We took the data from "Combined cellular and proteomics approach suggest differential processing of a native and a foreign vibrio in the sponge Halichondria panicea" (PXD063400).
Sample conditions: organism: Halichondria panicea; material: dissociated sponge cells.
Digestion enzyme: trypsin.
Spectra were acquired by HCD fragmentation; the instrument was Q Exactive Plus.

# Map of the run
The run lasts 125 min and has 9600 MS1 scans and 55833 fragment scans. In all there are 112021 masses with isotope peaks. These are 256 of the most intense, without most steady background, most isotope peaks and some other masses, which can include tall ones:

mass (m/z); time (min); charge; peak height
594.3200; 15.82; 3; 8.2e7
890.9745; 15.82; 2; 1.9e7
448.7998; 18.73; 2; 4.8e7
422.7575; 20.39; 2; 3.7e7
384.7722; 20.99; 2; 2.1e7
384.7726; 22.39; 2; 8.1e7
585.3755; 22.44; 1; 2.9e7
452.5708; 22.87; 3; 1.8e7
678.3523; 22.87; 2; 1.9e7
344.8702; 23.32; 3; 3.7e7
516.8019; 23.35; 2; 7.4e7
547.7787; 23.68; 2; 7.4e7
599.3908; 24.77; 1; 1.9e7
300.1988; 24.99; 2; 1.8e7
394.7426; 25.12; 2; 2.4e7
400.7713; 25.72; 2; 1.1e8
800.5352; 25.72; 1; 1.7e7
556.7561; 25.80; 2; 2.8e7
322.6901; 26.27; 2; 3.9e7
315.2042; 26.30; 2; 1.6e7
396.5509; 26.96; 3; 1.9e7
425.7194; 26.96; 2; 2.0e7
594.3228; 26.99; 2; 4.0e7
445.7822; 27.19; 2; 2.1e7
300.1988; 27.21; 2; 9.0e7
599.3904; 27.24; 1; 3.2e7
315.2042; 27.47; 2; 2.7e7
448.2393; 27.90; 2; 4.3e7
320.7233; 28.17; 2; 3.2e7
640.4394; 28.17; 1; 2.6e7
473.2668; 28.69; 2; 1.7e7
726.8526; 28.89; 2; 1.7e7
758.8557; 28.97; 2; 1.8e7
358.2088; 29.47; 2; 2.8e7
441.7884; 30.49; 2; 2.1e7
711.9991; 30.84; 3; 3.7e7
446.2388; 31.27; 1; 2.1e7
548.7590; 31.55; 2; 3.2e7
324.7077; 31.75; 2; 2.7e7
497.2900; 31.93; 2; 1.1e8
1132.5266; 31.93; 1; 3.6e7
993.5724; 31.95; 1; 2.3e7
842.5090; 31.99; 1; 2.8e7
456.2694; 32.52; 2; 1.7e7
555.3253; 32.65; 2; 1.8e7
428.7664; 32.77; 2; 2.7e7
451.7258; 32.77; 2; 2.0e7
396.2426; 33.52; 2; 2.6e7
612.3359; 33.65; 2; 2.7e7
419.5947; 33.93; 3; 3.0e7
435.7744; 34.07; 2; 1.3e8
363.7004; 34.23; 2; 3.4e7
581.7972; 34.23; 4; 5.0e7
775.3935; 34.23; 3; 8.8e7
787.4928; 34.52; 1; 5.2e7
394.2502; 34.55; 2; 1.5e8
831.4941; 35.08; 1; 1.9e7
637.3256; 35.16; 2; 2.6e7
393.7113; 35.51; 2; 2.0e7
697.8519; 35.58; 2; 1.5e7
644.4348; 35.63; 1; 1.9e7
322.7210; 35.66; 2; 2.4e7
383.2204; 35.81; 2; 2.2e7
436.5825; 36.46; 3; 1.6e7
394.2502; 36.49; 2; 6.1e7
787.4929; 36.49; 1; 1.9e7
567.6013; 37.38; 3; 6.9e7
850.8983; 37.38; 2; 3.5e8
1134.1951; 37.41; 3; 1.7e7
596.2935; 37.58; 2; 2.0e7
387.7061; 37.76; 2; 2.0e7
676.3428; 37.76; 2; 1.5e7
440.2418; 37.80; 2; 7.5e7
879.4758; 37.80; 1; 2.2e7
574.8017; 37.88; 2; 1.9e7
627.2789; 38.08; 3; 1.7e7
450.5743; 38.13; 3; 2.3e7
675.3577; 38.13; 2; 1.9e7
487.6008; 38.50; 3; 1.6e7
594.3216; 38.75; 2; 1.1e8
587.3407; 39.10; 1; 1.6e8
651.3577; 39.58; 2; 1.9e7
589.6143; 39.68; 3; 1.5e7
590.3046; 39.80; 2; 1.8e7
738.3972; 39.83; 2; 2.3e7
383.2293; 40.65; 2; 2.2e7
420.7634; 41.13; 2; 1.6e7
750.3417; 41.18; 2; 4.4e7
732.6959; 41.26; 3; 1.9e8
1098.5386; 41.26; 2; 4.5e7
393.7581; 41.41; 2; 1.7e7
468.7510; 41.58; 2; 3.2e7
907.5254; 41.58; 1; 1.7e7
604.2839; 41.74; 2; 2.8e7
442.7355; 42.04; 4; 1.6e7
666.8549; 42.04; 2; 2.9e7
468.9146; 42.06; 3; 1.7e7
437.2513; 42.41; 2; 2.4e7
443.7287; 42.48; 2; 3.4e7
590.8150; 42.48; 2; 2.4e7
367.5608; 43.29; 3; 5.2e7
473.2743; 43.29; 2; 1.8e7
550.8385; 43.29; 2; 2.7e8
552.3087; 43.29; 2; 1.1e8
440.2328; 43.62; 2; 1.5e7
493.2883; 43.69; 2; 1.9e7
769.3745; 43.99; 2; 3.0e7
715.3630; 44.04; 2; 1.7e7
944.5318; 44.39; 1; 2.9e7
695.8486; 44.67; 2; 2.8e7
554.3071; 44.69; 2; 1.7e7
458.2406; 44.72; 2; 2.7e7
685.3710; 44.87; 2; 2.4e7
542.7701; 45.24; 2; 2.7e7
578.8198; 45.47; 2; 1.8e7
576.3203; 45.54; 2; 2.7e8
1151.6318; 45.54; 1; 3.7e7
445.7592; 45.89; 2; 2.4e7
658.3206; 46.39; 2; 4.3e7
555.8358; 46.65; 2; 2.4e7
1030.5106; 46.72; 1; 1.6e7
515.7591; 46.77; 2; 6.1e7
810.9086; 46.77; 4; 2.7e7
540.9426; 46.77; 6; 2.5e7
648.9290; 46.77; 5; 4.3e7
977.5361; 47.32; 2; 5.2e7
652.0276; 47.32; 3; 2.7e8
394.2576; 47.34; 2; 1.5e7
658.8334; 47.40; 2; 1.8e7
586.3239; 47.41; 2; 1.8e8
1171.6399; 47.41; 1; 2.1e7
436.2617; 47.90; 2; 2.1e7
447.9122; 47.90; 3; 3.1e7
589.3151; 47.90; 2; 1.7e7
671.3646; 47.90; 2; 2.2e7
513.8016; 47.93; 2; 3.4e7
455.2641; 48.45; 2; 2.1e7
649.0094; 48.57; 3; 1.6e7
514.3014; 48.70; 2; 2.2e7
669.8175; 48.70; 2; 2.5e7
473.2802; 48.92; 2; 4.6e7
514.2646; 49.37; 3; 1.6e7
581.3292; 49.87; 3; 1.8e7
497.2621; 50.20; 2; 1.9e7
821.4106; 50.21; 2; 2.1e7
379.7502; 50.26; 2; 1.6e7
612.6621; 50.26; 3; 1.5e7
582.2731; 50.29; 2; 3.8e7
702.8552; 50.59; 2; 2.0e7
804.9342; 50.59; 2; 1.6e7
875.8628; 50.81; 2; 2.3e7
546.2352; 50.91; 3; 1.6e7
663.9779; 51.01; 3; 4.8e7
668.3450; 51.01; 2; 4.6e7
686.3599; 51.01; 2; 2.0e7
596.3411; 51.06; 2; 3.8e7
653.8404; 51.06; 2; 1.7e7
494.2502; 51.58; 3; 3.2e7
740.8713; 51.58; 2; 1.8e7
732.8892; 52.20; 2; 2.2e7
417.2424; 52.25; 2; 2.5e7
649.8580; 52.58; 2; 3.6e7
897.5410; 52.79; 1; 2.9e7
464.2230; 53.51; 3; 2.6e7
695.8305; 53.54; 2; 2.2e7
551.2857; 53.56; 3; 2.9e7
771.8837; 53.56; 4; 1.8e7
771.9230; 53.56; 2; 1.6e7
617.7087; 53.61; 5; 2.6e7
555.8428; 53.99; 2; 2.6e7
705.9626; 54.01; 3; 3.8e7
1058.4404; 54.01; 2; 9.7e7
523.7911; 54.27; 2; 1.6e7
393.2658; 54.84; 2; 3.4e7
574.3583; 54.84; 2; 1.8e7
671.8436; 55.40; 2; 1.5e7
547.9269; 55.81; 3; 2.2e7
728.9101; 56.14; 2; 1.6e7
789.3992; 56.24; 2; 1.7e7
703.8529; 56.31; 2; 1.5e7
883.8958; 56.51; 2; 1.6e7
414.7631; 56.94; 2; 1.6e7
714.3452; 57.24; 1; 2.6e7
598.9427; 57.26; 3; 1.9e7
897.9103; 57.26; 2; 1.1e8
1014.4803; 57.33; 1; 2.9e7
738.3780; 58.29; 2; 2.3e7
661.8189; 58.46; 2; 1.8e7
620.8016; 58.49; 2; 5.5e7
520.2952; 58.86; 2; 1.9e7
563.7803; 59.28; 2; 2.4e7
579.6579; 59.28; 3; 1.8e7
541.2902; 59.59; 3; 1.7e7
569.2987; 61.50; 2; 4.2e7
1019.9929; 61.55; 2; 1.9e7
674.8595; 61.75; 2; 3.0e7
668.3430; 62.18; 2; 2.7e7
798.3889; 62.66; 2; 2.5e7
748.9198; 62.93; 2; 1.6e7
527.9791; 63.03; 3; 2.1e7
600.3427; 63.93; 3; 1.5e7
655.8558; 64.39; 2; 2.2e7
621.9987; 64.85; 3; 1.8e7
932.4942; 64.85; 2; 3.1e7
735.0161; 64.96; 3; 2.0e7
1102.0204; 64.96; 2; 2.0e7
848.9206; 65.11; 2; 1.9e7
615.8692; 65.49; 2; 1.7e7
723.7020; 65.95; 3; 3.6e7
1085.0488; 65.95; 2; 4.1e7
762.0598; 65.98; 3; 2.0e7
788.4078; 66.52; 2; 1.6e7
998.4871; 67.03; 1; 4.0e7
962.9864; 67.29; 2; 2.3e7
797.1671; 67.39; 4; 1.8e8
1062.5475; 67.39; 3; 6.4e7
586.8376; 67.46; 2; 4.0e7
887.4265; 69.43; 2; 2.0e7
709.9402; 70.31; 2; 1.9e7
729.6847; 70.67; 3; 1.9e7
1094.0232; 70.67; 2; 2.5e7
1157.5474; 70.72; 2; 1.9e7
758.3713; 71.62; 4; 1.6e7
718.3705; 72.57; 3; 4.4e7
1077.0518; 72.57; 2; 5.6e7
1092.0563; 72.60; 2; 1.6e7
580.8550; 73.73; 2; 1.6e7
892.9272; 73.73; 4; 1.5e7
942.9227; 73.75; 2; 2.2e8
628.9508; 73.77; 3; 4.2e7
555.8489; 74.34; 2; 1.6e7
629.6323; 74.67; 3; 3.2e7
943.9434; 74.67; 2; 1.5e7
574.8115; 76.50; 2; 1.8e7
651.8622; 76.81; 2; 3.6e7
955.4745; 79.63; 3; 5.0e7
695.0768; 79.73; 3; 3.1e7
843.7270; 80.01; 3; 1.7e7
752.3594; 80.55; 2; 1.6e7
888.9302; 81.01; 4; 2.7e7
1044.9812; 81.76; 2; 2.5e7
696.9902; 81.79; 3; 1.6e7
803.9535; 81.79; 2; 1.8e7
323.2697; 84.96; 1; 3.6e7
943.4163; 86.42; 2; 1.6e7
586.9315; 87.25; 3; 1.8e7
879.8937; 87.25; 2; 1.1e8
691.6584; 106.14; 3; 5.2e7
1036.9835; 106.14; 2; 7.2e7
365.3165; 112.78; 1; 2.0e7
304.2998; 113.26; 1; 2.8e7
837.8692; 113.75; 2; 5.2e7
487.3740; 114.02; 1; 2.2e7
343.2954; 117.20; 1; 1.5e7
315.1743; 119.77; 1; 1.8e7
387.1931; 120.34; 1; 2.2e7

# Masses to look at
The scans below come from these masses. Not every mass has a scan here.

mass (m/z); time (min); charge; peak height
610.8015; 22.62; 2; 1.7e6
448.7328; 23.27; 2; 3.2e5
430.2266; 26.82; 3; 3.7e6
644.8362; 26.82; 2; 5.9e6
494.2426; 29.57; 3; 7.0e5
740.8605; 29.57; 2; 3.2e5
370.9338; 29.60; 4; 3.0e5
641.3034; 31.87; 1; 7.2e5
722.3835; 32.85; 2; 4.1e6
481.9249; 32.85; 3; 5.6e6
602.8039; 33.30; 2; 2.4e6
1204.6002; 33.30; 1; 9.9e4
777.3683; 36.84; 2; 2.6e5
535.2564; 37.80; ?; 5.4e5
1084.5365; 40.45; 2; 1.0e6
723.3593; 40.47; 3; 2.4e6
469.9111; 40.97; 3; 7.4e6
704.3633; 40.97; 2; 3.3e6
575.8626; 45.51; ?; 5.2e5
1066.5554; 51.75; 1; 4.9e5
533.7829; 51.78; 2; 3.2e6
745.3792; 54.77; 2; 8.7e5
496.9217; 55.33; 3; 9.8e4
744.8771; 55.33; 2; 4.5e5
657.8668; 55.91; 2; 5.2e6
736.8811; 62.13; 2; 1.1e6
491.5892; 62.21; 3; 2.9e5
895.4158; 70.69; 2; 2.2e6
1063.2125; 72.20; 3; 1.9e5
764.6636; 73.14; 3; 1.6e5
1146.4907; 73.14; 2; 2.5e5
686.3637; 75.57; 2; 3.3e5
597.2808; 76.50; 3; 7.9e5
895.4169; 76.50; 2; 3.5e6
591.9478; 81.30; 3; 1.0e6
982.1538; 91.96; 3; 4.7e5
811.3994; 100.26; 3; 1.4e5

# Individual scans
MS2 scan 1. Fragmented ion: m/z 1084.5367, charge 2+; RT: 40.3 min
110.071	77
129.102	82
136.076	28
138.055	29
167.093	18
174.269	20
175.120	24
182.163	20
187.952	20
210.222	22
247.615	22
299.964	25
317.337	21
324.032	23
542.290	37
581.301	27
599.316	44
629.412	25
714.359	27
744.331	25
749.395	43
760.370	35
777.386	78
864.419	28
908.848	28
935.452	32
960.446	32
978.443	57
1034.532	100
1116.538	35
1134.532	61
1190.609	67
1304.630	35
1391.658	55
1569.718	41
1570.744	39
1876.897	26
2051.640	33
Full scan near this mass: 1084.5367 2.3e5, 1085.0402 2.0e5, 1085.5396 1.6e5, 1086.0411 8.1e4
Interpreted peaks: 542.290 y(5), 599.316 y(6) +G, 978.443 y(9) +TYD, 1134.532 y(11) +GV, 1304.630 y(13) +AV, 1391.658 y(14) +S, 1876.897 y(19), 777.386 b(7), 864.419 b(8) +S, 935.452 b(9) +A, 1034.532 b(10) +V, 1190.609 b(12) +GV, 1569.718 b(15) +TYD, 581.301 y(6)-H2O, 960.446 y(9)-H2O, 1116.538 y(11)-H2O, 760.370 b(7)-NH3, 110.071 H immonium, 136.076 Y immonium
Call: KYSQGNVSAVGVTYDGHTALT
Estimated probability: 90%
Alternatives: n/a

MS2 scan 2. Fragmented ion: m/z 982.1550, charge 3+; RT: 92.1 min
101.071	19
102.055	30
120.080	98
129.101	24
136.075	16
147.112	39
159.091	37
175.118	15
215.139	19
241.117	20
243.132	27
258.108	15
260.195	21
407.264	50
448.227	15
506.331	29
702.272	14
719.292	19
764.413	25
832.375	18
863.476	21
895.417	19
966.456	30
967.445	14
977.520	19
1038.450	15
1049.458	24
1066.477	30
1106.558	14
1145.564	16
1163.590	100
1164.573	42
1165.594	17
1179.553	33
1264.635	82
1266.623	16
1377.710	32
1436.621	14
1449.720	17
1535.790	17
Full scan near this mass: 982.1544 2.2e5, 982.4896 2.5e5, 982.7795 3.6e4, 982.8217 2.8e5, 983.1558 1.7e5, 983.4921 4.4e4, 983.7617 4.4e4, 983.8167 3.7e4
Interpreted peaks: 147.112 y(1) +K, 260.195 y(2) +L, 407.264 y(3) +F, 506.331 y(4) +V, 764.413 y(6) +EE, 863.476 y(7) +V, 977.520 y(8) +N, 1106.558 y(9) +E, 1163.590 y(10) +G, 1264.635 y(11) +T, 1377.710 y(12) +L, 1535.790 y(14) +SA, 719.292 b(6), 832.375 b(7) +L, 1066.477 b(9) +SF, 1179.553 b(10) +L, 129.101 y(1)-H2O, 1145.564 y(10)-H2O, 702.272 b(6)-NH3, 1049.458 b(9)-NH3, 215.139 int(LT), 243.132 int(EL), 258.108 int(QE), 101.071 Q immonium, 102.055 E immonium, 120.080 F immonium
Call: FAQENELSFLETSALTGENVEEVFLK
Estimated probability: 99%
Alternatives: n/a

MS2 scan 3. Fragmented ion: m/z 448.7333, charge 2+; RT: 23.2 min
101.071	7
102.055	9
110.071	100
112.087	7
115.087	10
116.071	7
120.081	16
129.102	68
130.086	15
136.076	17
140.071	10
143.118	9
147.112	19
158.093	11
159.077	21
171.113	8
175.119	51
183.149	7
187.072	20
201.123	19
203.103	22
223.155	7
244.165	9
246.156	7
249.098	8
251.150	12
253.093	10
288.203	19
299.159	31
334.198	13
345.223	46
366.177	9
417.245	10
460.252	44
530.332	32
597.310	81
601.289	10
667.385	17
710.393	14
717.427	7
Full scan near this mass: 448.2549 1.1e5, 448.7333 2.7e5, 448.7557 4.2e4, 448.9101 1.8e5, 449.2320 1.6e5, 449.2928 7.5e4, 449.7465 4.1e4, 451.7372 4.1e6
Interpreted peaks: 175.119 y(1) +R, 288.203 y(2) +L, 345.223 y(3) +G, 460.252 y(4) +D, 597.310 y(5) +H, 299.159 y(5) 2+, 710.393 y(6) +I, 187.072 b(2) +DA, 158.093 y(1)-NH3, 159.077 a(2), 143.118 int(GL-CO), 171.113 int(GL), 223.155 int(IH-CO), 251.150 int(IH), 253.093 int(HD), 366.177 int(IHD), 110.071 H immonium, 112.087 R-NH3 immonium
Call: DAIHDGLR
Estimated probability: 99%
Alternatives: n/a

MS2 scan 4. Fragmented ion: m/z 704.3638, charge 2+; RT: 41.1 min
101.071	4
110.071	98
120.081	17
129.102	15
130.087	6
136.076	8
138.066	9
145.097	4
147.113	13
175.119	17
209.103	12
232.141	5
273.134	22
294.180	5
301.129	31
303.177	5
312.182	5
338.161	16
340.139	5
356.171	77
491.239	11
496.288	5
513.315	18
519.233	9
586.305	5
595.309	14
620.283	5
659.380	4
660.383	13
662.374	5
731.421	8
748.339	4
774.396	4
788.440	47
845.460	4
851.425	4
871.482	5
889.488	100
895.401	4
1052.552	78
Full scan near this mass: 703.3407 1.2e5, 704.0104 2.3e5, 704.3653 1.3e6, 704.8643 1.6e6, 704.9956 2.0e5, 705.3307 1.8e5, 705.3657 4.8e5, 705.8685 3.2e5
Interpreted peaks: 175.119 y(1) +R, 232.141 y(2) +G, 303.177 y(3) +A, 513.315 y(5) +PI, 660.383 y(6) +F, 731.421 y(7) +A, 788.440 y(8) +G, 889.488 y(9) +T, 1052.552 y(10) +Y, 595.309 y(11) 2+ +H, 356.171 b(3) +FAH, 519.233 b(4) +Y, 620.283 b(5) +T, 748.339 b(7) +GA, 895.401 b(8) +F, 496.288 y(5)-NH3, 871.482 y(9)-H2O, 586.305 y(11)-H2O 2+, 338.161 b(3)-H2O, 491.239 a(4), 209.103 int(AH), 273.134 int(HY-CO), 301.129 int(HY), 110.071 H immonium, 120.081 F immonium, 136.076 Y immonium
Call: FAHYTGAFPIAGR
Estimated probability: 99%
Alternatives: n/a

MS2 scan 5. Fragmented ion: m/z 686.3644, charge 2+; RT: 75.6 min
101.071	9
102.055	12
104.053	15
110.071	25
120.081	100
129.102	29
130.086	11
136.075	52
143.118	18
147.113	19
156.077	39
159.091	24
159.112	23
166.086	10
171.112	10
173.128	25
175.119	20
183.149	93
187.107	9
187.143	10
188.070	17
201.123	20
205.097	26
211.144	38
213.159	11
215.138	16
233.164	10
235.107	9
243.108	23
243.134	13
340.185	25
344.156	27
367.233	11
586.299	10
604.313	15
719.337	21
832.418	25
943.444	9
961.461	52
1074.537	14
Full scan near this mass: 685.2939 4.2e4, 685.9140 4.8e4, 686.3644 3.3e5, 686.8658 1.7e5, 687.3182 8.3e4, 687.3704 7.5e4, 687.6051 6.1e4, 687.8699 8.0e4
Interpreted peaks: 156.077 y(1) +H, 243.108 y(2) +S, 344.156 y(3) +T, 604.313 y(5) +FL, 719.337 y(6) +D, 832.418 y(7) +I, 961.461 y(8) +E, 1074.537 y(9) +I, 586.299 y(10) 2+ +P, 201.123 b(2) +LS, 943.444 y(8)-H2O, 173.128 a(2), 183.149 int(PI-CO), 187.143 int(LT-CO), 211.144 int(PI), 215.138 int(LT), 243.134 int(IE), 340.185 int(PIE), 102.055 E immonium, 110.071 H immonium, 120.081 F immonium
Call: LSPIEIDFLTSH
Estimated probability: 99%
Alternatives: n/a

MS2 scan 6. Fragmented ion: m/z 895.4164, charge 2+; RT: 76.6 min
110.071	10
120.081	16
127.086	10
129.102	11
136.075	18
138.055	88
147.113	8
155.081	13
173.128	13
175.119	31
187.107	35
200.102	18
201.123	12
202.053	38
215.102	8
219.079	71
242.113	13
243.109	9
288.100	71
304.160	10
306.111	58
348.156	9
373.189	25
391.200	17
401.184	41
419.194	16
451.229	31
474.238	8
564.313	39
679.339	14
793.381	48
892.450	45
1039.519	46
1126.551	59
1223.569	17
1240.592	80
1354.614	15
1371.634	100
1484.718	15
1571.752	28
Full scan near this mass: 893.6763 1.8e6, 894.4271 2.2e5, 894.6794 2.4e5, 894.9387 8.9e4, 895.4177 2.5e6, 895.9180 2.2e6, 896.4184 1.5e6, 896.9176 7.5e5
Interpreted peaks: none
Call: not identified

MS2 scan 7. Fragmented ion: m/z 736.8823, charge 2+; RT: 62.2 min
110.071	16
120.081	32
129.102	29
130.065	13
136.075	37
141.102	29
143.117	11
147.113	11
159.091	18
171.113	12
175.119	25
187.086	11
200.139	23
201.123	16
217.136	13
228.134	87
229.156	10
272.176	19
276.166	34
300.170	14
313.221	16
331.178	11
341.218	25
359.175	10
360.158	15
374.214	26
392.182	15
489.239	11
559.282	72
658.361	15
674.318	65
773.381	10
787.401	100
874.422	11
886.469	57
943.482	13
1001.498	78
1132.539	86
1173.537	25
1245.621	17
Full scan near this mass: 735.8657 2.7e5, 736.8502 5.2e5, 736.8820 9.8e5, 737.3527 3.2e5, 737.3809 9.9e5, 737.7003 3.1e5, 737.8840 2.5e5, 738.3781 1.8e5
Interpreted peaks: 175.119 y(1) +R, 374.214 y(3) +QA, 489.239 y(4) +D, 674.318 y(6) +NA, 787.401 y(7) +I, 886.469 y(8) +V, 1001.498 y(9) +D, 1132.539 y(10) +M, 1245.621 y(11) +I, 228.134 b(3) +GGI, 341.218 b(4) +I, 200.139 a(3), 313.221 a(4), 143.117 int(GI-CO), 171.113 int(GI), 360.158 int(IMD)
Call: GGIIMDVINADQAR
Estimated probability: 99%
Alternatives: n/a

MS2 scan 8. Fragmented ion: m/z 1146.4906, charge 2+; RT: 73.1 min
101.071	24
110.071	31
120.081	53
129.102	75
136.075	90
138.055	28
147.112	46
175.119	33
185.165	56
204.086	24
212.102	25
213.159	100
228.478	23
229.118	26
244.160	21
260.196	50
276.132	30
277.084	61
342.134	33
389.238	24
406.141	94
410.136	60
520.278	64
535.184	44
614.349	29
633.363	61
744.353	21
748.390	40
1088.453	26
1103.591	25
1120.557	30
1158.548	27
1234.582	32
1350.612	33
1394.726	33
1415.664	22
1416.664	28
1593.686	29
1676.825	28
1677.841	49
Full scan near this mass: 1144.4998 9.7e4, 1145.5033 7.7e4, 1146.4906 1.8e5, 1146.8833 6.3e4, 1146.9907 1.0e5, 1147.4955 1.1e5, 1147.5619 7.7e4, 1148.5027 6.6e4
Interpreted peaks: 147.112 y(1) +K, 260.196 y(2) +L, 389.238 y(3) +E, 520.278 y(4) +M, 633.363 y(5) +I, 748.390 y(6) +D, 1120.557 y(10), 1593.686 y(14), 276.132 b(2) +QF, 129.102 y(1)-H2O, 406.141 b(3)-NH3, 535.184 b(4)-NH3, 101.071 a(1), 120.081 F immonium
Call: QFM(ox)EFDEDNSGDIDIMELK
Estimated probability: 99%
Alternatives: n/a

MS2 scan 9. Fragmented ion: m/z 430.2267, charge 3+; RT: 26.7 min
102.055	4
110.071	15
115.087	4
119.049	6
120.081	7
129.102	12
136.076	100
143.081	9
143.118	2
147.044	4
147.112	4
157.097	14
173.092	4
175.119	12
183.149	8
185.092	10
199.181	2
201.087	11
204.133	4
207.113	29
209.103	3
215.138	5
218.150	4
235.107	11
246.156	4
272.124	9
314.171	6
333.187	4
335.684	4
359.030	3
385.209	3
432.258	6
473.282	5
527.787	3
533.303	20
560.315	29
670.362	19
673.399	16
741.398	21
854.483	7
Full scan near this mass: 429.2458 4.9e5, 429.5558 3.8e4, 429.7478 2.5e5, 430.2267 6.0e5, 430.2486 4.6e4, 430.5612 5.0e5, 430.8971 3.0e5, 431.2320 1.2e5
Interpreted peaks: 175.119 y(1) +R, 246.156 y(2) +A, 333.187 y(3) +S, 432.258 y(4) +V, 533.303 y(5) +T, 670.362 y(6) +H, 335.684 y(6) 2+, 741.398 y(7) +A, 854.483 y(8) +I, 527.787 y(10) 2+ +AE, 235.107 b(2) +YA, 207.113 a(2), 115.087 int(AA-CO), 143.081 int(AA), 173.092 int(AE-CO), 201.087 int(AE), 209.103 int(AH), 272.124 int(AAE), 314.171 int(AEI), 385.209 int(AAEI), 102.055 E immonium, 110.071 H immonium, 136.076 Y immonium
Call: YAAEIAHTVSAR
Estimated probability: 99%
Alternatives: n/a

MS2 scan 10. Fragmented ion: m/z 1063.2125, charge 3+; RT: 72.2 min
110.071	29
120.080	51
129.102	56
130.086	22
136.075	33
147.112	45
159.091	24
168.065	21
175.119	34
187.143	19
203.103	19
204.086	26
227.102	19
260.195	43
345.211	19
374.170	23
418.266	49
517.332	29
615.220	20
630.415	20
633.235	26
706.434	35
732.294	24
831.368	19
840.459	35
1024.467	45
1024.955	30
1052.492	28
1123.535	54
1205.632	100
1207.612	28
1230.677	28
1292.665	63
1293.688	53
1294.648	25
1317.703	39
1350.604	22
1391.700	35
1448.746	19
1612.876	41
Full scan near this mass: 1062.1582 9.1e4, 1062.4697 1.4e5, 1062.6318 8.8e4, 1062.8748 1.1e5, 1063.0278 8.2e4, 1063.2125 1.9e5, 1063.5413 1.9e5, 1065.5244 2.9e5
Interpreted peaks: 147.112 y(1) +K, 260.195 y(2) +I, 418.266 y(4) +TG, 517.332 y(5) +V, 630.415 y(6) +L, 129.102 y(1)-H2O, 130.086 y(1)-NH3, 374.170 int(PEF), 110.071 H immonium, 120.080 F immonium
Call: SKNFAAIHAEAPEFVEMSVEQEILVTGIK
Estimated probability: 60%
Alternatives: n/a

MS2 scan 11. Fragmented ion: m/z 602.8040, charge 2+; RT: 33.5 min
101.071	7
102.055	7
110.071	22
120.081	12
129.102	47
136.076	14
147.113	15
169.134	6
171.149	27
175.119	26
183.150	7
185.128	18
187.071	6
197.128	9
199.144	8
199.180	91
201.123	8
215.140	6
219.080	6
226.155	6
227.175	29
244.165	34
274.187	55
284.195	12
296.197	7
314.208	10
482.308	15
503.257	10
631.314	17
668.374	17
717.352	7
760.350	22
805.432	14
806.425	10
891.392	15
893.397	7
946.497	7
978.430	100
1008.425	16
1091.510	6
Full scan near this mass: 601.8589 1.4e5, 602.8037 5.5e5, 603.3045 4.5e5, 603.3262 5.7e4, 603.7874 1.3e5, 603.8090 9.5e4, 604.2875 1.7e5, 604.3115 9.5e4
Interpreted peaks: 175.119 y(1) +R, 274.187 y(2) +V, 503.257 y(5) +GGD, 631.314 y(6) +Q, 760.350 y(7) +E, 891.392 y(8) +M, 978.430 y(9) +S, 1091.510 y(10) +I, 227.175 b(2) +II, 314.208 b(3) +S, 296.197 b(3)-H2O, 199.180 a(2), 201.123 int(IS), 219.080 int(SM), 101.071 Q immonium, 102.055 E immonium
Call: IISMEQGGDVR
Estimated probability: 99%
Alternatives: n/a

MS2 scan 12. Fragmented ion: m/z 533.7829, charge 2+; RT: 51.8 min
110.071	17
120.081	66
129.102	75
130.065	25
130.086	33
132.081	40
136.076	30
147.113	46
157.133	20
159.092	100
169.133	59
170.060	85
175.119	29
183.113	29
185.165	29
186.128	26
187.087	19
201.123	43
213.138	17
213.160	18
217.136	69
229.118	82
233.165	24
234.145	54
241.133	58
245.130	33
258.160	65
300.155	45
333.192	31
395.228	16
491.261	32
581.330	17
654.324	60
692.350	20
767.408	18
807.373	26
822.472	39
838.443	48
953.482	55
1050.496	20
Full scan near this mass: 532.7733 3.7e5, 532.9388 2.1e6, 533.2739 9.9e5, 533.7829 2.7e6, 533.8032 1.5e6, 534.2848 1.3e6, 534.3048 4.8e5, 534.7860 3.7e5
Interpreted peaks: 147.113 y(1) +K, 333.192 y(2) +W, 491.261 y(4) +GT, 654.324 y(5) +Y, 767.408 y(6) +L, 838.443 y(7) +A, 229.118 b(2) +LD, 300.155 b(3) +A, 129.102 y(1)-H2O, 130.086 y(1)-NH3, 395.228 b(4)-H2O, 201.123 a(2), 136.076 Y immonium, 159.092 W immonium
Call: LDALYGTWK
Estimated probability: 99%
Alternatives: n/a

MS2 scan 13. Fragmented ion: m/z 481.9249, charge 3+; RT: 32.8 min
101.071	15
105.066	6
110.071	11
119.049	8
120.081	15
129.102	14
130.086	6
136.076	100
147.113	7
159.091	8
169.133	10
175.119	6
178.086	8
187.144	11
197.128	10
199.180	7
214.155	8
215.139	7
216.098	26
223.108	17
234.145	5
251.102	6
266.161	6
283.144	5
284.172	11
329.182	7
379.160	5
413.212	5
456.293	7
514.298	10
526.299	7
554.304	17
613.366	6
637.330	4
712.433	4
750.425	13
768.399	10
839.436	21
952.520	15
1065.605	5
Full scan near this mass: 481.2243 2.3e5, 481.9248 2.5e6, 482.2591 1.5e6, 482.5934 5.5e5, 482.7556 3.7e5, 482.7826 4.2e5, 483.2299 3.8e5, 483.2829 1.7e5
Interpreted peaks: 147.113 y(1) +K, 284.172 y(2) +H, 413.212 y(3) +E, 526.299 y(4) +L, 768.399 y(6) +NQ, 839.436 y(7) +A, 952.520 y(8) +L, 1065.605 y(9) +I, 251.102 b(2) +YS, 379.160 b(3) +Q, 129.102 y(1)-H2O, 130.086 y(1)-NH3, 266.161 y(2)-H2O, 637.330 y(5)-NH3, 223.108 a(2), 216.098 int(SQ), 329.182 int(SQI), 101.071 Q immonium, 110.071 H immonium, 136.076 Y immonium
Call: YSQILANQLEHK
Estimated probability: 99%
Alternatives: n/a

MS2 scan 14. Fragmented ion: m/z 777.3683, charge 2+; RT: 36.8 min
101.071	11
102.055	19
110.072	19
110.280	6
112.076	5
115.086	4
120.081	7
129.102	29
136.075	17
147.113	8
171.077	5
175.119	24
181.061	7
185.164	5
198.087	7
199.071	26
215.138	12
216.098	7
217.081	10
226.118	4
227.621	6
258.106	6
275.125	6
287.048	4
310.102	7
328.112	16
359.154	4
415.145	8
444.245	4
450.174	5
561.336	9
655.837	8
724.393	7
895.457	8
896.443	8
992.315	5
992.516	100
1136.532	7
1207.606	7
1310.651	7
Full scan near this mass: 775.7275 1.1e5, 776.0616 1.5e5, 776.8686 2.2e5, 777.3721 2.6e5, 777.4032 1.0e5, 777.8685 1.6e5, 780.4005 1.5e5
Interpreted peaks: 175.119 y(1) +R, 561.336 y(5), 724.393 y(6) +Y, 895.457 y(8) +GN, 992.516 y(9) +P, 1207.606 y(11) +SQ, 217.081 b(2) +ES, 199.071 b(2)-H2O, 328.112 b(3)-H2O, 415.145 b(4)-H2O, 102.055 a(1), 198.087 int(SQ-H2O), 216.098 int(SQ), 226.118 int(QP), 101.071 Q immonium, 136.075 Y immonium
Call: ESESQPGNYSLSVR as its M+1 isotope
Estimated probability: 99%
Alternatives: n/a

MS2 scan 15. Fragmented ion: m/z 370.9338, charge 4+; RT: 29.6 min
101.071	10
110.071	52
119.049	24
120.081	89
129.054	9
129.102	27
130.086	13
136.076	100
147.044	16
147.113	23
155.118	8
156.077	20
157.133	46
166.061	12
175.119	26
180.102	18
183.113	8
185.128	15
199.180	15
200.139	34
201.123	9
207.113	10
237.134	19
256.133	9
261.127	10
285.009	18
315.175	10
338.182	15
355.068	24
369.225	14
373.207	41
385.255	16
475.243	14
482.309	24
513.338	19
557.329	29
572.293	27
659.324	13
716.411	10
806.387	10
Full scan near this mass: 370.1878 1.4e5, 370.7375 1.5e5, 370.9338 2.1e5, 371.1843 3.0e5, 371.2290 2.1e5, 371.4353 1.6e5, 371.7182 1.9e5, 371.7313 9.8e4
Interpreted peaks: 175.119 y(1) +R, 338.182 y(2) +Y, 475.243 y(3) +H, 572.293 y(4) +P, 659.324 y(5) +S, 806.387 y(6) +F, 101.071 Q immonium, 110.071 H immonium, 120.081 F immonium, 136.076 Y immonium
Call: YVHQFFSPHYR
Estimated probability: 99%
Alternatives: n/a

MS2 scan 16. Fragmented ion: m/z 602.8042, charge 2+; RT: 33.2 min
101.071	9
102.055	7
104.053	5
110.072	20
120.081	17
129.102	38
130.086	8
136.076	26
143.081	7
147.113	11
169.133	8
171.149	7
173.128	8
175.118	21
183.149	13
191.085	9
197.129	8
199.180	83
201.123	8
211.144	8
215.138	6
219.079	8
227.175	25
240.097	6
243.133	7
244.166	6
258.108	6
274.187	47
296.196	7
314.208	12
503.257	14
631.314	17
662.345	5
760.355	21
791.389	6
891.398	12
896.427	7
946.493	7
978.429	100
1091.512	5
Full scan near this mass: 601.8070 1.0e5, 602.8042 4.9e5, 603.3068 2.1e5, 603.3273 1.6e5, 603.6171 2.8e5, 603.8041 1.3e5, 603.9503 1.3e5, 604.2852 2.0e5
The same precursor as scan 11 and at about the same time. Recurring here: scan 11's y(1), y(2), y(5), y(6), y(7), y(8), y(9) and y(10).
Interpreted peaks: 175.118 y(1) +R, 274.187 y(2) +V, 503.257 y(5) +GGD, 631.314 y(6) +Q, 760.355 y(7) +E, 891.398 y(8) +M, 978.429 y(9) +S, 1091.512 y(10) +I, 227.175 b(2) +II, 314.208 b(3) +S, 296.196 b(3)-H2O, 199.180 a(2), 173.128 int(IS-CO), 191.085 int(SM-CO), 201.123 int(IS), 219.079 int(SM), 240.097 int(EQ-H2O), 258.108 int(EQ), 101.071 Q immonium, 102.055 E immonium, 104.053 M immonium
Call: IISMEQGGDVR
Estimated probability: 99%
Alternatives: n/a

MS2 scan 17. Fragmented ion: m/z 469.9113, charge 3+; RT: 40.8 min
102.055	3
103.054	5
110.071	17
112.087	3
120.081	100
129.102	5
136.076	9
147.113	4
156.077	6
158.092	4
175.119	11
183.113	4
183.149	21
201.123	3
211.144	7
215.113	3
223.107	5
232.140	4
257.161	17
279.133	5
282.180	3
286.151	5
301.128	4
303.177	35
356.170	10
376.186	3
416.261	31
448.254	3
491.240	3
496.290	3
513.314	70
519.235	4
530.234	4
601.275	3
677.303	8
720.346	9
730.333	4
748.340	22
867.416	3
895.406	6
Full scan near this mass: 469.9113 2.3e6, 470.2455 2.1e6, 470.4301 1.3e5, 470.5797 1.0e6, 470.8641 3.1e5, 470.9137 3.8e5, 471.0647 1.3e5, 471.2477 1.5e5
The same neutral mass as scan 4, in a different charge state and at about the same time. The peaks in common include scan 4's b(3), b(4), b(7), b(8), y(1), y(2), y(3) and y(5).
Interpreted peaks: 175.119 y(1) +R, 232.140 y(2) +G, 303.177 y(3) +A, 416.261 y(4) +I, 513.314 y(5) +P, 257.161 y(5) 2+, 356.170 b(3) +FAH, 519.235 b(4) +Y, 677.303 b(6) +TG, 748.340 b(7) +A, 895.406 b(8) +F, 158.092 y(1)-NH3, 215.113 y(2)-NH3, 286.151 y(3)-NH3, 496.290 y(5)-NH3, 730.333 b(7)-H2O, 491.240 a(4), 720.346 a(7), 867.416 a(8), 183.149 int(PI-CO), 211.144 int(PI), 282.180 int(PIA), 301.128 int(HY), 110.071 H immonium, 112.087 R-NH3 immonium, 120.081 F immonium, 136.076 Y immonium
Call: FAHYTGAFPIAGR
Estimated probability: 99%
Alternatives: n/a

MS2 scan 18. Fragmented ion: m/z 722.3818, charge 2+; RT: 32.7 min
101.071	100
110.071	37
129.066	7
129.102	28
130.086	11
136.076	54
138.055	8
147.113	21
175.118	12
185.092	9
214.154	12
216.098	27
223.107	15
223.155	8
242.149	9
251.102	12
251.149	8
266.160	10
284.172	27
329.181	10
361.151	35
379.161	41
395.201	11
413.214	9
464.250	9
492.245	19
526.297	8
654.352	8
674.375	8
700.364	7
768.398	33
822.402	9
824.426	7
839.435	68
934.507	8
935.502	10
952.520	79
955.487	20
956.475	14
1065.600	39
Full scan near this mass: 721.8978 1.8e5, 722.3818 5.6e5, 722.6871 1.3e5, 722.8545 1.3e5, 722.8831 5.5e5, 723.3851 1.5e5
The same neutral mass as scan 13, at another charge and at about the same time. The peaks in common include scan 13's y(1), y(2), y(3), y(4), y(6), y(7), y(8) and y(9).
Interpreted peaks: 147.113 y(1) +K, 284.172 y(2) +H, 413.214 y(3) +E, 526.297 y(4) +L, 654.352 y(5) +Q, 768.398 y(6) +N, 839.435 y(7) +A, 952.520 y(8) +L, 1065.600 y(9) +I, 251.102 b(2) +YS, 379.161 b(3) +Q, 492.245 b(4) +I, 129.102 y(1)-H2O, 130.086 y(1)-NH3, 266.160 y(2)-H2O, 395.201 y(3)-H2O, 822.402 y(7)-NH3, 934.507 y(8)-H2O, 935.502 y(8)-NH3, 361.151 b(3)-H2O, 223.107 a(2), 464.250 a(4), 214.154 int(QI-CO), 216.098 int(SQ), 242.149 int(QI), 329.181 int(SQI), 101.071 Q immonium, 110.071 H immonium, 136.076 Y immonium
Call: YSQILANQLEHK
Estimated probability: 99%
Alternatives: n/a

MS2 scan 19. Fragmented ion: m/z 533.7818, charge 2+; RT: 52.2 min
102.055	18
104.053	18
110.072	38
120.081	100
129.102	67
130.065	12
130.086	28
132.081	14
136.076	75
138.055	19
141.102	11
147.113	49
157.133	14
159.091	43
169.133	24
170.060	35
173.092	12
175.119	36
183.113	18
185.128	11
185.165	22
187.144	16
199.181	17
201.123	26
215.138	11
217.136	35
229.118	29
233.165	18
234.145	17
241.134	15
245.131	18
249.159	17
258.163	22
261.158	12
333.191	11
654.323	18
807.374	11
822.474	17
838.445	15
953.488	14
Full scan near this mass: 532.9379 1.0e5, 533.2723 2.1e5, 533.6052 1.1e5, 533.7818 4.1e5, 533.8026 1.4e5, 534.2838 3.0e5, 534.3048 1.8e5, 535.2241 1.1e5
The same precursor as scan 12 and at about the same time. The peaks in common include scan 12's b(2), y(1), y(2), y(5) and y(7).
Interpreted peaks: 147.113 y(1) +K, 333.191 y(2) +W, 654.323 y(5) +YGT, 838.445 y(7) +AL, 229.118 b(2) +LD, 129.102 y(1)-H2O, 130.086 y(1)-NH3, 201.123 a(2), 136.076 Y immonium, 159.091 W immonium
Call: LDALYGTWK
Estimated probability: 99%
Alternatives: n/a

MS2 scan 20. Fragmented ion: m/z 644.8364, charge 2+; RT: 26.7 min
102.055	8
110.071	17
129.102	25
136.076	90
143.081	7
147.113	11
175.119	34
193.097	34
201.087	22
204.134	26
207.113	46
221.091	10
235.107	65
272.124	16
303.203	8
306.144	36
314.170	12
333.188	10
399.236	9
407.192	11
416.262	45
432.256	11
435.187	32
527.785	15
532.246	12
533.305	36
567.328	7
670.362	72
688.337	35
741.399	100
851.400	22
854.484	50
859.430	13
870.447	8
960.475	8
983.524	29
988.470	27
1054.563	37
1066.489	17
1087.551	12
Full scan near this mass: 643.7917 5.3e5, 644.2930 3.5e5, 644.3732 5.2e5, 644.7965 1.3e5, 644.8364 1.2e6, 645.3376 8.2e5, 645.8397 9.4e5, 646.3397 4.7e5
The same neutral mass as scan 9, in a different charge state and at about the same time. Recurring here: that scan's y(1), y(3), y(4), y(5), y(6), y(7), y(8) and y(10) 2+.
Interpreted peaks: 175.119 y(1) +R, 333.188 y(3) +SA, 432.256 y(4) +V, 533.305 y(5) +T, 670.362 y(6) +H, 741.399 y(7) +A, 854.484 y(8) +I, 983.524 y(9) +E, 1054.563 y(10) +A, 527.785 y(10) 2+, 235.107 b(2) +YA, 306.144 b(3) +A, 435.187 b(4) +E, 207.113 a(2), 407.192 a(4), 143.081 int(AA), 201.087 int(AE), 272.124 int(AAE), 314.170 int(AEI), 102.055 E immonium, 110.071 H immonium, 136.076 Y immonium
Call: YAAEIAHTVSAR
Estimated probability: 99%
Alternatives: n/a

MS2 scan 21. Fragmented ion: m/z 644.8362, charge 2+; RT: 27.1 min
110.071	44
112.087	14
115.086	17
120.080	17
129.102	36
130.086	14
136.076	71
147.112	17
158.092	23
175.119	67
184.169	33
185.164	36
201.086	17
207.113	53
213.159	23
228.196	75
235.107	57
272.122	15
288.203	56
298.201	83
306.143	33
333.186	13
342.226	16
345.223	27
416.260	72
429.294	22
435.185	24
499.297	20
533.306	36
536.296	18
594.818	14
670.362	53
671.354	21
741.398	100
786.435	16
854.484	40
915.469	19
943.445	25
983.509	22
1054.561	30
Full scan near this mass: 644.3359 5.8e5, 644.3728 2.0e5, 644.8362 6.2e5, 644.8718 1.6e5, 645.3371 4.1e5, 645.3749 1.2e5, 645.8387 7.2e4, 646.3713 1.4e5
Same precursor as scan 20 and at about the same time. The peaks in common include that scan's b(4), y(1), y(3), y(5), y(6), y(7), y(8) and y(10).
Interpreted peaks: 175.119 y(1) +R, 333.186 y(3) +SA, 533.306 y(5) +TV, 670.362 y(6) +H, 741.398 y(7) +A, 854.484 y(8) +I, 1054.561 y(10) +AE, 235.107 b(2) +YA, 306.143 b(3) +A, 435.185 b(4) +E, 158.092 y(1)-NH3, 207.113 a(2), 201.086 int(AE), 272.122 int(AAE), 110.071 H immonium, 112.087 R-NH3 immonium, 136.076 Y immonium
Call: YAAEIAHTVSAR
Estimated probability: 99%
Alternatives: n/a

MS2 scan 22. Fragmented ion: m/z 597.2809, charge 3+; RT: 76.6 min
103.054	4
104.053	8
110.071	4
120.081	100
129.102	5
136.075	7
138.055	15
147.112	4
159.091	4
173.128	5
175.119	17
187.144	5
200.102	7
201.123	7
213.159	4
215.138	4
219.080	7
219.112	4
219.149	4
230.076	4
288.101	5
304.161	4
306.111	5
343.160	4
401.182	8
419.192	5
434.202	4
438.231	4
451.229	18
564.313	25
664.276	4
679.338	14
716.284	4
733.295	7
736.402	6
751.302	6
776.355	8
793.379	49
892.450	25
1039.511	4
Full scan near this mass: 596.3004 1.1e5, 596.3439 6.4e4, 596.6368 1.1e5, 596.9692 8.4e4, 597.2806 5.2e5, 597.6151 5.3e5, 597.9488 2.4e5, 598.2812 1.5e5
Interpreted peaks: none
Call: unknown

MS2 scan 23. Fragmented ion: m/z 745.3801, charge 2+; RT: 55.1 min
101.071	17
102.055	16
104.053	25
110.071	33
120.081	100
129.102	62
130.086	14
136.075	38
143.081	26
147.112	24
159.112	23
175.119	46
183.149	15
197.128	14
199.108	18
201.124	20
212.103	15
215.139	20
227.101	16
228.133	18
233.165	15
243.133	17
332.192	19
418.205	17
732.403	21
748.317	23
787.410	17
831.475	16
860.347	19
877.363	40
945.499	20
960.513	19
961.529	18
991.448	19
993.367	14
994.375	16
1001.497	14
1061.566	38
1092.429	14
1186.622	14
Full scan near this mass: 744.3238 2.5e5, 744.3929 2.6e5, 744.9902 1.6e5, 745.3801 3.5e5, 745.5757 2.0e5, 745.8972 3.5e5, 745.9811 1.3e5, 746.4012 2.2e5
Interpreted peaks: 175.119 y(1) +R, 787.410 y(7), 1001.497 y(9) +DV, 228.133 b(3) +GGI, 101.071 Q immonium, 104.053 M immonium
Call: GGIIM(ox)DVINADQAR as its M+1 isotope
Estimated probability: 55%
Alternatives: TVTGWGLLEEEAGK (prob. 5%)

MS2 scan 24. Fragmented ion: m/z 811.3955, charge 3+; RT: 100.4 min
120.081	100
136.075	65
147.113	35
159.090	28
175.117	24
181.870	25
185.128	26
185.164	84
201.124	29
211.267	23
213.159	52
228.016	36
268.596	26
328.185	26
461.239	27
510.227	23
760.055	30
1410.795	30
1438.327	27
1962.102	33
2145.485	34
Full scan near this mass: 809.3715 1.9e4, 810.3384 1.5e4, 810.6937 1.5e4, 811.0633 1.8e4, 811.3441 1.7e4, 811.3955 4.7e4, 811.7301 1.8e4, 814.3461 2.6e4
Interpreted peaks: none
Call: unknown

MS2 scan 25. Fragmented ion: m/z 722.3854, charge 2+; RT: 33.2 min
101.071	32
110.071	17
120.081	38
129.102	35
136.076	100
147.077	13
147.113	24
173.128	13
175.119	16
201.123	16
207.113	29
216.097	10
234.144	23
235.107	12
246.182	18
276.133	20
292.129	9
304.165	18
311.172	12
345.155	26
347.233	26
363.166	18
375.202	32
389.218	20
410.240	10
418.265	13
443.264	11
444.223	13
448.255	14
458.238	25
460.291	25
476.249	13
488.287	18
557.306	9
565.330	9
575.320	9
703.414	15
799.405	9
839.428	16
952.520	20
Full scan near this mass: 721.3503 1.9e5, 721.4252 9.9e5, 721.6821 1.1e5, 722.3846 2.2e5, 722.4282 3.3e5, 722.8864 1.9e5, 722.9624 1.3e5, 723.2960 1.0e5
Same neutral mass as scan 13, at another charge and at about the same time. Shared peaks include that scan's y(1), y(7) and y(8).
Interpreted peaks: 147.113 y(1) +K, 839.428 y(7), 952.520 y(8) +L, 129.102 y(1)-H2O, 101.071 Q immonium, 110.071 H immonium, 136.076 Y immonium
Call: YSQILANQLEHK
Estimated probability: 55%
Alternatives: KSGGNIWAM(ox)PLPR as its M+1 isotope (prob. 10%)

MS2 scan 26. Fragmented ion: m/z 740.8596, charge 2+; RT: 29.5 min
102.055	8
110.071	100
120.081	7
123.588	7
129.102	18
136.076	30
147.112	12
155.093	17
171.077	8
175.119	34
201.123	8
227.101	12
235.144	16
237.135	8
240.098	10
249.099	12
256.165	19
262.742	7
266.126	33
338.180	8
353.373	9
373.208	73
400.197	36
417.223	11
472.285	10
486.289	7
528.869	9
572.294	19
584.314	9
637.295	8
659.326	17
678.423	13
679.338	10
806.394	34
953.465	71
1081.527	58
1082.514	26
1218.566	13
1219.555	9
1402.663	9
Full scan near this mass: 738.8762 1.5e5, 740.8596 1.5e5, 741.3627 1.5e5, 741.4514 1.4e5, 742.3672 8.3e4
Same neutral mass as scan 15, in a different charge state and at about the same time. Shared peaks include that scan's y(1), y(2), y(4), y(5) and y(6).
Interpreted peaks: 175.119 y(1) +R, 338.180 y(2) +Y, 572.294 y(4) +PH, 659.326 y(5) +S, 806.394 y(6) +F, 953.465 y(7) +F, 1081.527 y(8) +Q, 400.197 b(3) +YVH, 235.144 a(2), 237.135 int(VH), 266.126 int(HQ), 110.071 H immonium, 120.081 F immonium, 136.076 Y immonium
Call: YVHQFFSPHYR
Estimated probability: 99%
Alternatives: n/a

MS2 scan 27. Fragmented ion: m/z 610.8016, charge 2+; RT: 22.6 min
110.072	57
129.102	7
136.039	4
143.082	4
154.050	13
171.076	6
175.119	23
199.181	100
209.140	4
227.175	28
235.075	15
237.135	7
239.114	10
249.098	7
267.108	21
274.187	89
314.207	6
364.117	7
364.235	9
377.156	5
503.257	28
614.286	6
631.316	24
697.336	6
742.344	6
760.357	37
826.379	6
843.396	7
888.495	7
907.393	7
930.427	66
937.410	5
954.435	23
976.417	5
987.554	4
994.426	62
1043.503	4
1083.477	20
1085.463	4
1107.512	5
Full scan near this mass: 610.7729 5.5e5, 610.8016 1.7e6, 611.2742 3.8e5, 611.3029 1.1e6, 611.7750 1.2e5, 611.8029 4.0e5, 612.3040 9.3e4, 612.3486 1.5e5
Against scan 16, this peptide measures about 15.99 Da heavier. Shared peaks include scan 16's b(2), b(3), y(1), y(2), y(5), y(6) and y(7). Moved by the same mass: scan 16's y(8) to 907.393, y(9) to 994.426, y(10) to 1107.512.
Interpreted peaks: 175.119 y(1) +R, 274.187 y(2) +V, 503.257 y(5) +GGD, 631.316 y(6) +Q, 760.357 y(7) +E, 907.393 y(8) +M(ox), 994.426 y(9) +S, 1107.512 y(10) +I, 227.175 b(2) +II, 314.207 b(3) +S, 614.286 y(6)-NH3, 742.344 y(7)-H2O, 843.396 y(8)-CH4SO, 930.427 y(9)-CH4SO, 976.417 y(9)-H2O, 199.181 a(2), 235.075 int(SM(ox)), 364.117 int(SM(ox)E)
Call: IISM(ox)EQGGDVR
Estimated probability: 99%
Alternatives: n/a

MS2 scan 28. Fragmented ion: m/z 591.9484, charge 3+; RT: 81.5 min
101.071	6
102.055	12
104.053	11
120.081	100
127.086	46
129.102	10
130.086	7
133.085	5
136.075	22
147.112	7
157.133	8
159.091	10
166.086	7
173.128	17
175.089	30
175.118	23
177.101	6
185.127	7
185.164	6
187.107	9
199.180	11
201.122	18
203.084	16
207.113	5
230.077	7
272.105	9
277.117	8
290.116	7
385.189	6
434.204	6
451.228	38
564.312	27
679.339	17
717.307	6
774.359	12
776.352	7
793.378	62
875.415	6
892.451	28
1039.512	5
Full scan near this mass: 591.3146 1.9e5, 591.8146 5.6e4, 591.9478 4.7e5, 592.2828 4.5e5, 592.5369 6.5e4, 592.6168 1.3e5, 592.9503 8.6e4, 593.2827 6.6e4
Interpreted peaks: none
Call: no confident match

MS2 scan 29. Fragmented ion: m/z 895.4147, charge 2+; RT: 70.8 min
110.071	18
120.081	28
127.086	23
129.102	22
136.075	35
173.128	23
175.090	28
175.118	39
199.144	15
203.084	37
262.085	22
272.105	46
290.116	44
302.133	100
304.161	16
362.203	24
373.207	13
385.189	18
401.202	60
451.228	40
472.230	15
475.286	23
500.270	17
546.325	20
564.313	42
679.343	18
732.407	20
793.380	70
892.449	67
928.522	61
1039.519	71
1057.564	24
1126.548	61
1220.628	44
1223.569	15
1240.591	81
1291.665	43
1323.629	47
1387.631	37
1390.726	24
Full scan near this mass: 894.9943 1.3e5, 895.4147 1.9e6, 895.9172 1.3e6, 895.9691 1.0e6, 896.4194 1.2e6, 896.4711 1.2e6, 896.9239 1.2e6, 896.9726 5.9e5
Interpreted peaks: none
Call: no confident match

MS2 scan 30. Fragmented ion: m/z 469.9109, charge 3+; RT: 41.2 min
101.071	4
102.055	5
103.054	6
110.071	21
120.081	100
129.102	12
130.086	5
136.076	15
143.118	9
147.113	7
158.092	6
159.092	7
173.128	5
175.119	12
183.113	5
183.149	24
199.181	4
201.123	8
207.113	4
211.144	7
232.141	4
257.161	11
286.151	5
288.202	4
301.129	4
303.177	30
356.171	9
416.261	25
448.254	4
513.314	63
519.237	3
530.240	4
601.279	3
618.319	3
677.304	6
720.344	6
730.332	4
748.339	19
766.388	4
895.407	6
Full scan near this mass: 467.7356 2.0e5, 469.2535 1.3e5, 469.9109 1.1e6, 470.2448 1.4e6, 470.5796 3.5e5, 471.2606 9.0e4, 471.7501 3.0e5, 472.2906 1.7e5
The same precursor as scan 17 and at about the same time. Shared peaks include scan 17's b(7), b(8), y(1), y(2), y(3), y(4), y(5) and y(5) 2+.
Interpreted peaks: 175.119 y(1) +R, 232.141 y(2) +G, 303.177 y(3) +A, 416.261 y(4) +I, 513.314 y(5) +P, 257.161 y(5) 2+, 356.171 b(3) +FAH, 519.237 b(4) +Y, 677.304 b(6) +TG, 748.339 b(7) +A, 895.407 b(8) +F, 158.092 y(1)-NH3, 286.151 y(3)-NH3, 730.332 b(7)-H2O, 720.344 a(7), 183.149 int(PI-CO), 211.144 int(PI), 301.129 int(HY), 110.071 H immonium, 120.081 F immonium, 136.076 Y immonium
Call: FAHYTGAFPIAGR
Estimated probability: 99%
Alternatives: n/a

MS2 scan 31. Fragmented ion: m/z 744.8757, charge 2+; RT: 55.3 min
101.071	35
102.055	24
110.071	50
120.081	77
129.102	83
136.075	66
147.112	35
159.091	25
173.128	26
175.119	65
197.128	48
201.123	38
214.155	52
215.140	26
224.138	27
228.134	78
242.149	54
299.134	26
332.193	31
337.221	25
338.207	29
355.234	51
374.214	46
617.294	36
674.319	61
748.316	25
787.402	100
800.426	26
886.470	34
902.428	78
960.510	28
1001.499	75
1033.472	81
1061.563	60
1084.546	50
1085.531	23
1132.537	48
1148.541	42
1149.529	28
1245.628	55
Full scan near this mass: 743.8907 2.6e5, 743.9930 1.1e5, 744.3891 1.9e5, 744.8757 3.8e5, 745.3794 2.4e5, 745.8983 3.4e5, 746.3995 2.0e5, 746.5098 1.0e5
Relative to scan 7, this peptide measures about 15.99 Da heavier. The peaks in common include that scan's b(3), y(1), y(3), y(6), y(7), y(8) and y(9). Moved by the same mass: that scan's y(10) to 1148.541.
Interpreted peaks: 175.119 y(1) +R, 374.214 y(3) +QA, 674.319 y(6) +NAD, 787.402 y(7) +I, 886.470 y(8) +V, 1001.499 y(9) +D, 1148.541 y(10) +M(ox), 228.134 b(3) +GGI, 101.071 Q immonium
Call: GGIIM(ox)DVINADQAR
Estimated probability: 99%
Alternatives: n/a

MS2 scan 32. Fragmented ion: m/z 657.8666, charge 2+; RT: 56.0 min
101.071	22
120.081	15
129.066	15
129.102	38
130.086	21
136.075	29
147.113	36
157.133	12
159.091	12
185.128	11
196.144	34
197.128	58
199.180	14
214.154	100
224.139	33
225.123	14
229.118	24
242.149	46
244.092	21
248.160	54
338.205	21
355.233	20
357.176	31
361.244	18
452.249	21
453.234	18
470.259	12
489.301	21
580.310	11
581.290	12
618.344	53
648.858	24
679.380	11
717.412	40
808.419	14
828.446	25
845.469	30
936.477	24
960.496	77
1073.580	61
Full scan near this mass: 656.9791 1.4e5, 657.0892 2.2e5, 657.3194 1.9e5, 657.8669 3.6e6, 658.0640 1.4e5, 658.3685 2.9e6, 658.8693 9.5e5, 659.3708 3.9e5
Interpreted peaks: none
Call: unassigned

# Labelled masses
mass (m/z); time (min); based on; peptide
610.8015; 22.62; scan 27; IISM(ox)EQGGDVR
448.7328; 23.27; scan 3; DAIHDGLR
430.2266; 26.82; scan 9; YAAEIAHTVSAR
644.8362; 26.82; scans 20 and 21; YAAEIAHTVSAR
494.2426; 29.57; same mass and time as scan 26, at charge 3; YVHQFFSPHYR
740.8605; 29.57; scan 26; YVHQFFSPHYR
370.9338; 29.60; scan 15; YVHQFFSPHYR
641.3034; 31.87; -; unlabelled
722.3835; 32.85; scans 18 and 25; YSQILANQLEHK
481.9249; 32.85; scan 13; YSQILANQLEHK
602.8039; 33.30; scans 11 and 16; IISMEQGGDVR
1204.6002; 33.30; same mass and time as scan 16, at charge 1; IISMEQGGDVR
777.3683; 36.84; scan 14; ESESQPGNYSLSVR as its M+1 isotope
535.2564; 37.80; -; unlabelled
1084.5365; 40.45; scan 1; KYSQGNVSAVGVTYDGHTALT
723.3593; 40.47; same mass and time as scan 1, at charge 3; KYSQGNVSAVGVTYDGHTALT
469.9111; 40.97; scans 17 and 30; FAHYTGAFPIAGR
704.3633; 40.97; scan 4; FAHYTGAFPIAGR
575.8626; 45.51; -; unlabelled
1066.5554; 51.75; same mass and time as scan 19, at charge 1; LDALYGTWK
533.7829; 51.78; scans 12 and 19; LDALYGTWK
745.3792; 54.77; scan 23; GGIIM(ox)DVINADQAR as its M+1 isotope (uncertain)
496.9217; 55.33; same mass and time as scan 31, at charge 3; GGIIM(ox)DVINADQAR
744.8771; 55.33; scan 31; GGIIM(ox)DVINADQAR
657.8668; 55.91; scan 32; unlabelled
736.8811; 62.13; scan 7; GGIIMDVINADQAR
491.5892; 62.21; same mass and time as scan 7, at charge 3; GGIIMDVINADQAR
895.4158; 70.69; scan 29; unlabelled
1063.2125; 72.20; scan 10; SKNFAAIHAEAPEFVEMSVEQEILVTGIK (uncertain)
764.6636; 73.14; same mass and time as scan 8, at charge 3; QFM(ox)EFDEDNSGDIDIMELK
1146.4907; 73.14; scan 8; QFM(ox)EFDEDNSGDIDIMELK
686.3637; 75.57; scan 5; LSPIEIDFLTSH
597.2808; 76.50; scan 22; unlabelled
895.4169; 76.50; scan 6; unlabelled
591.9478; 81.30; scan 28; unlabelled
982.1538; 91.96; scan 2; FAQENELSFLETSALTGENVEEVFLK
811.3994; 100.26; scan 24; unlabelled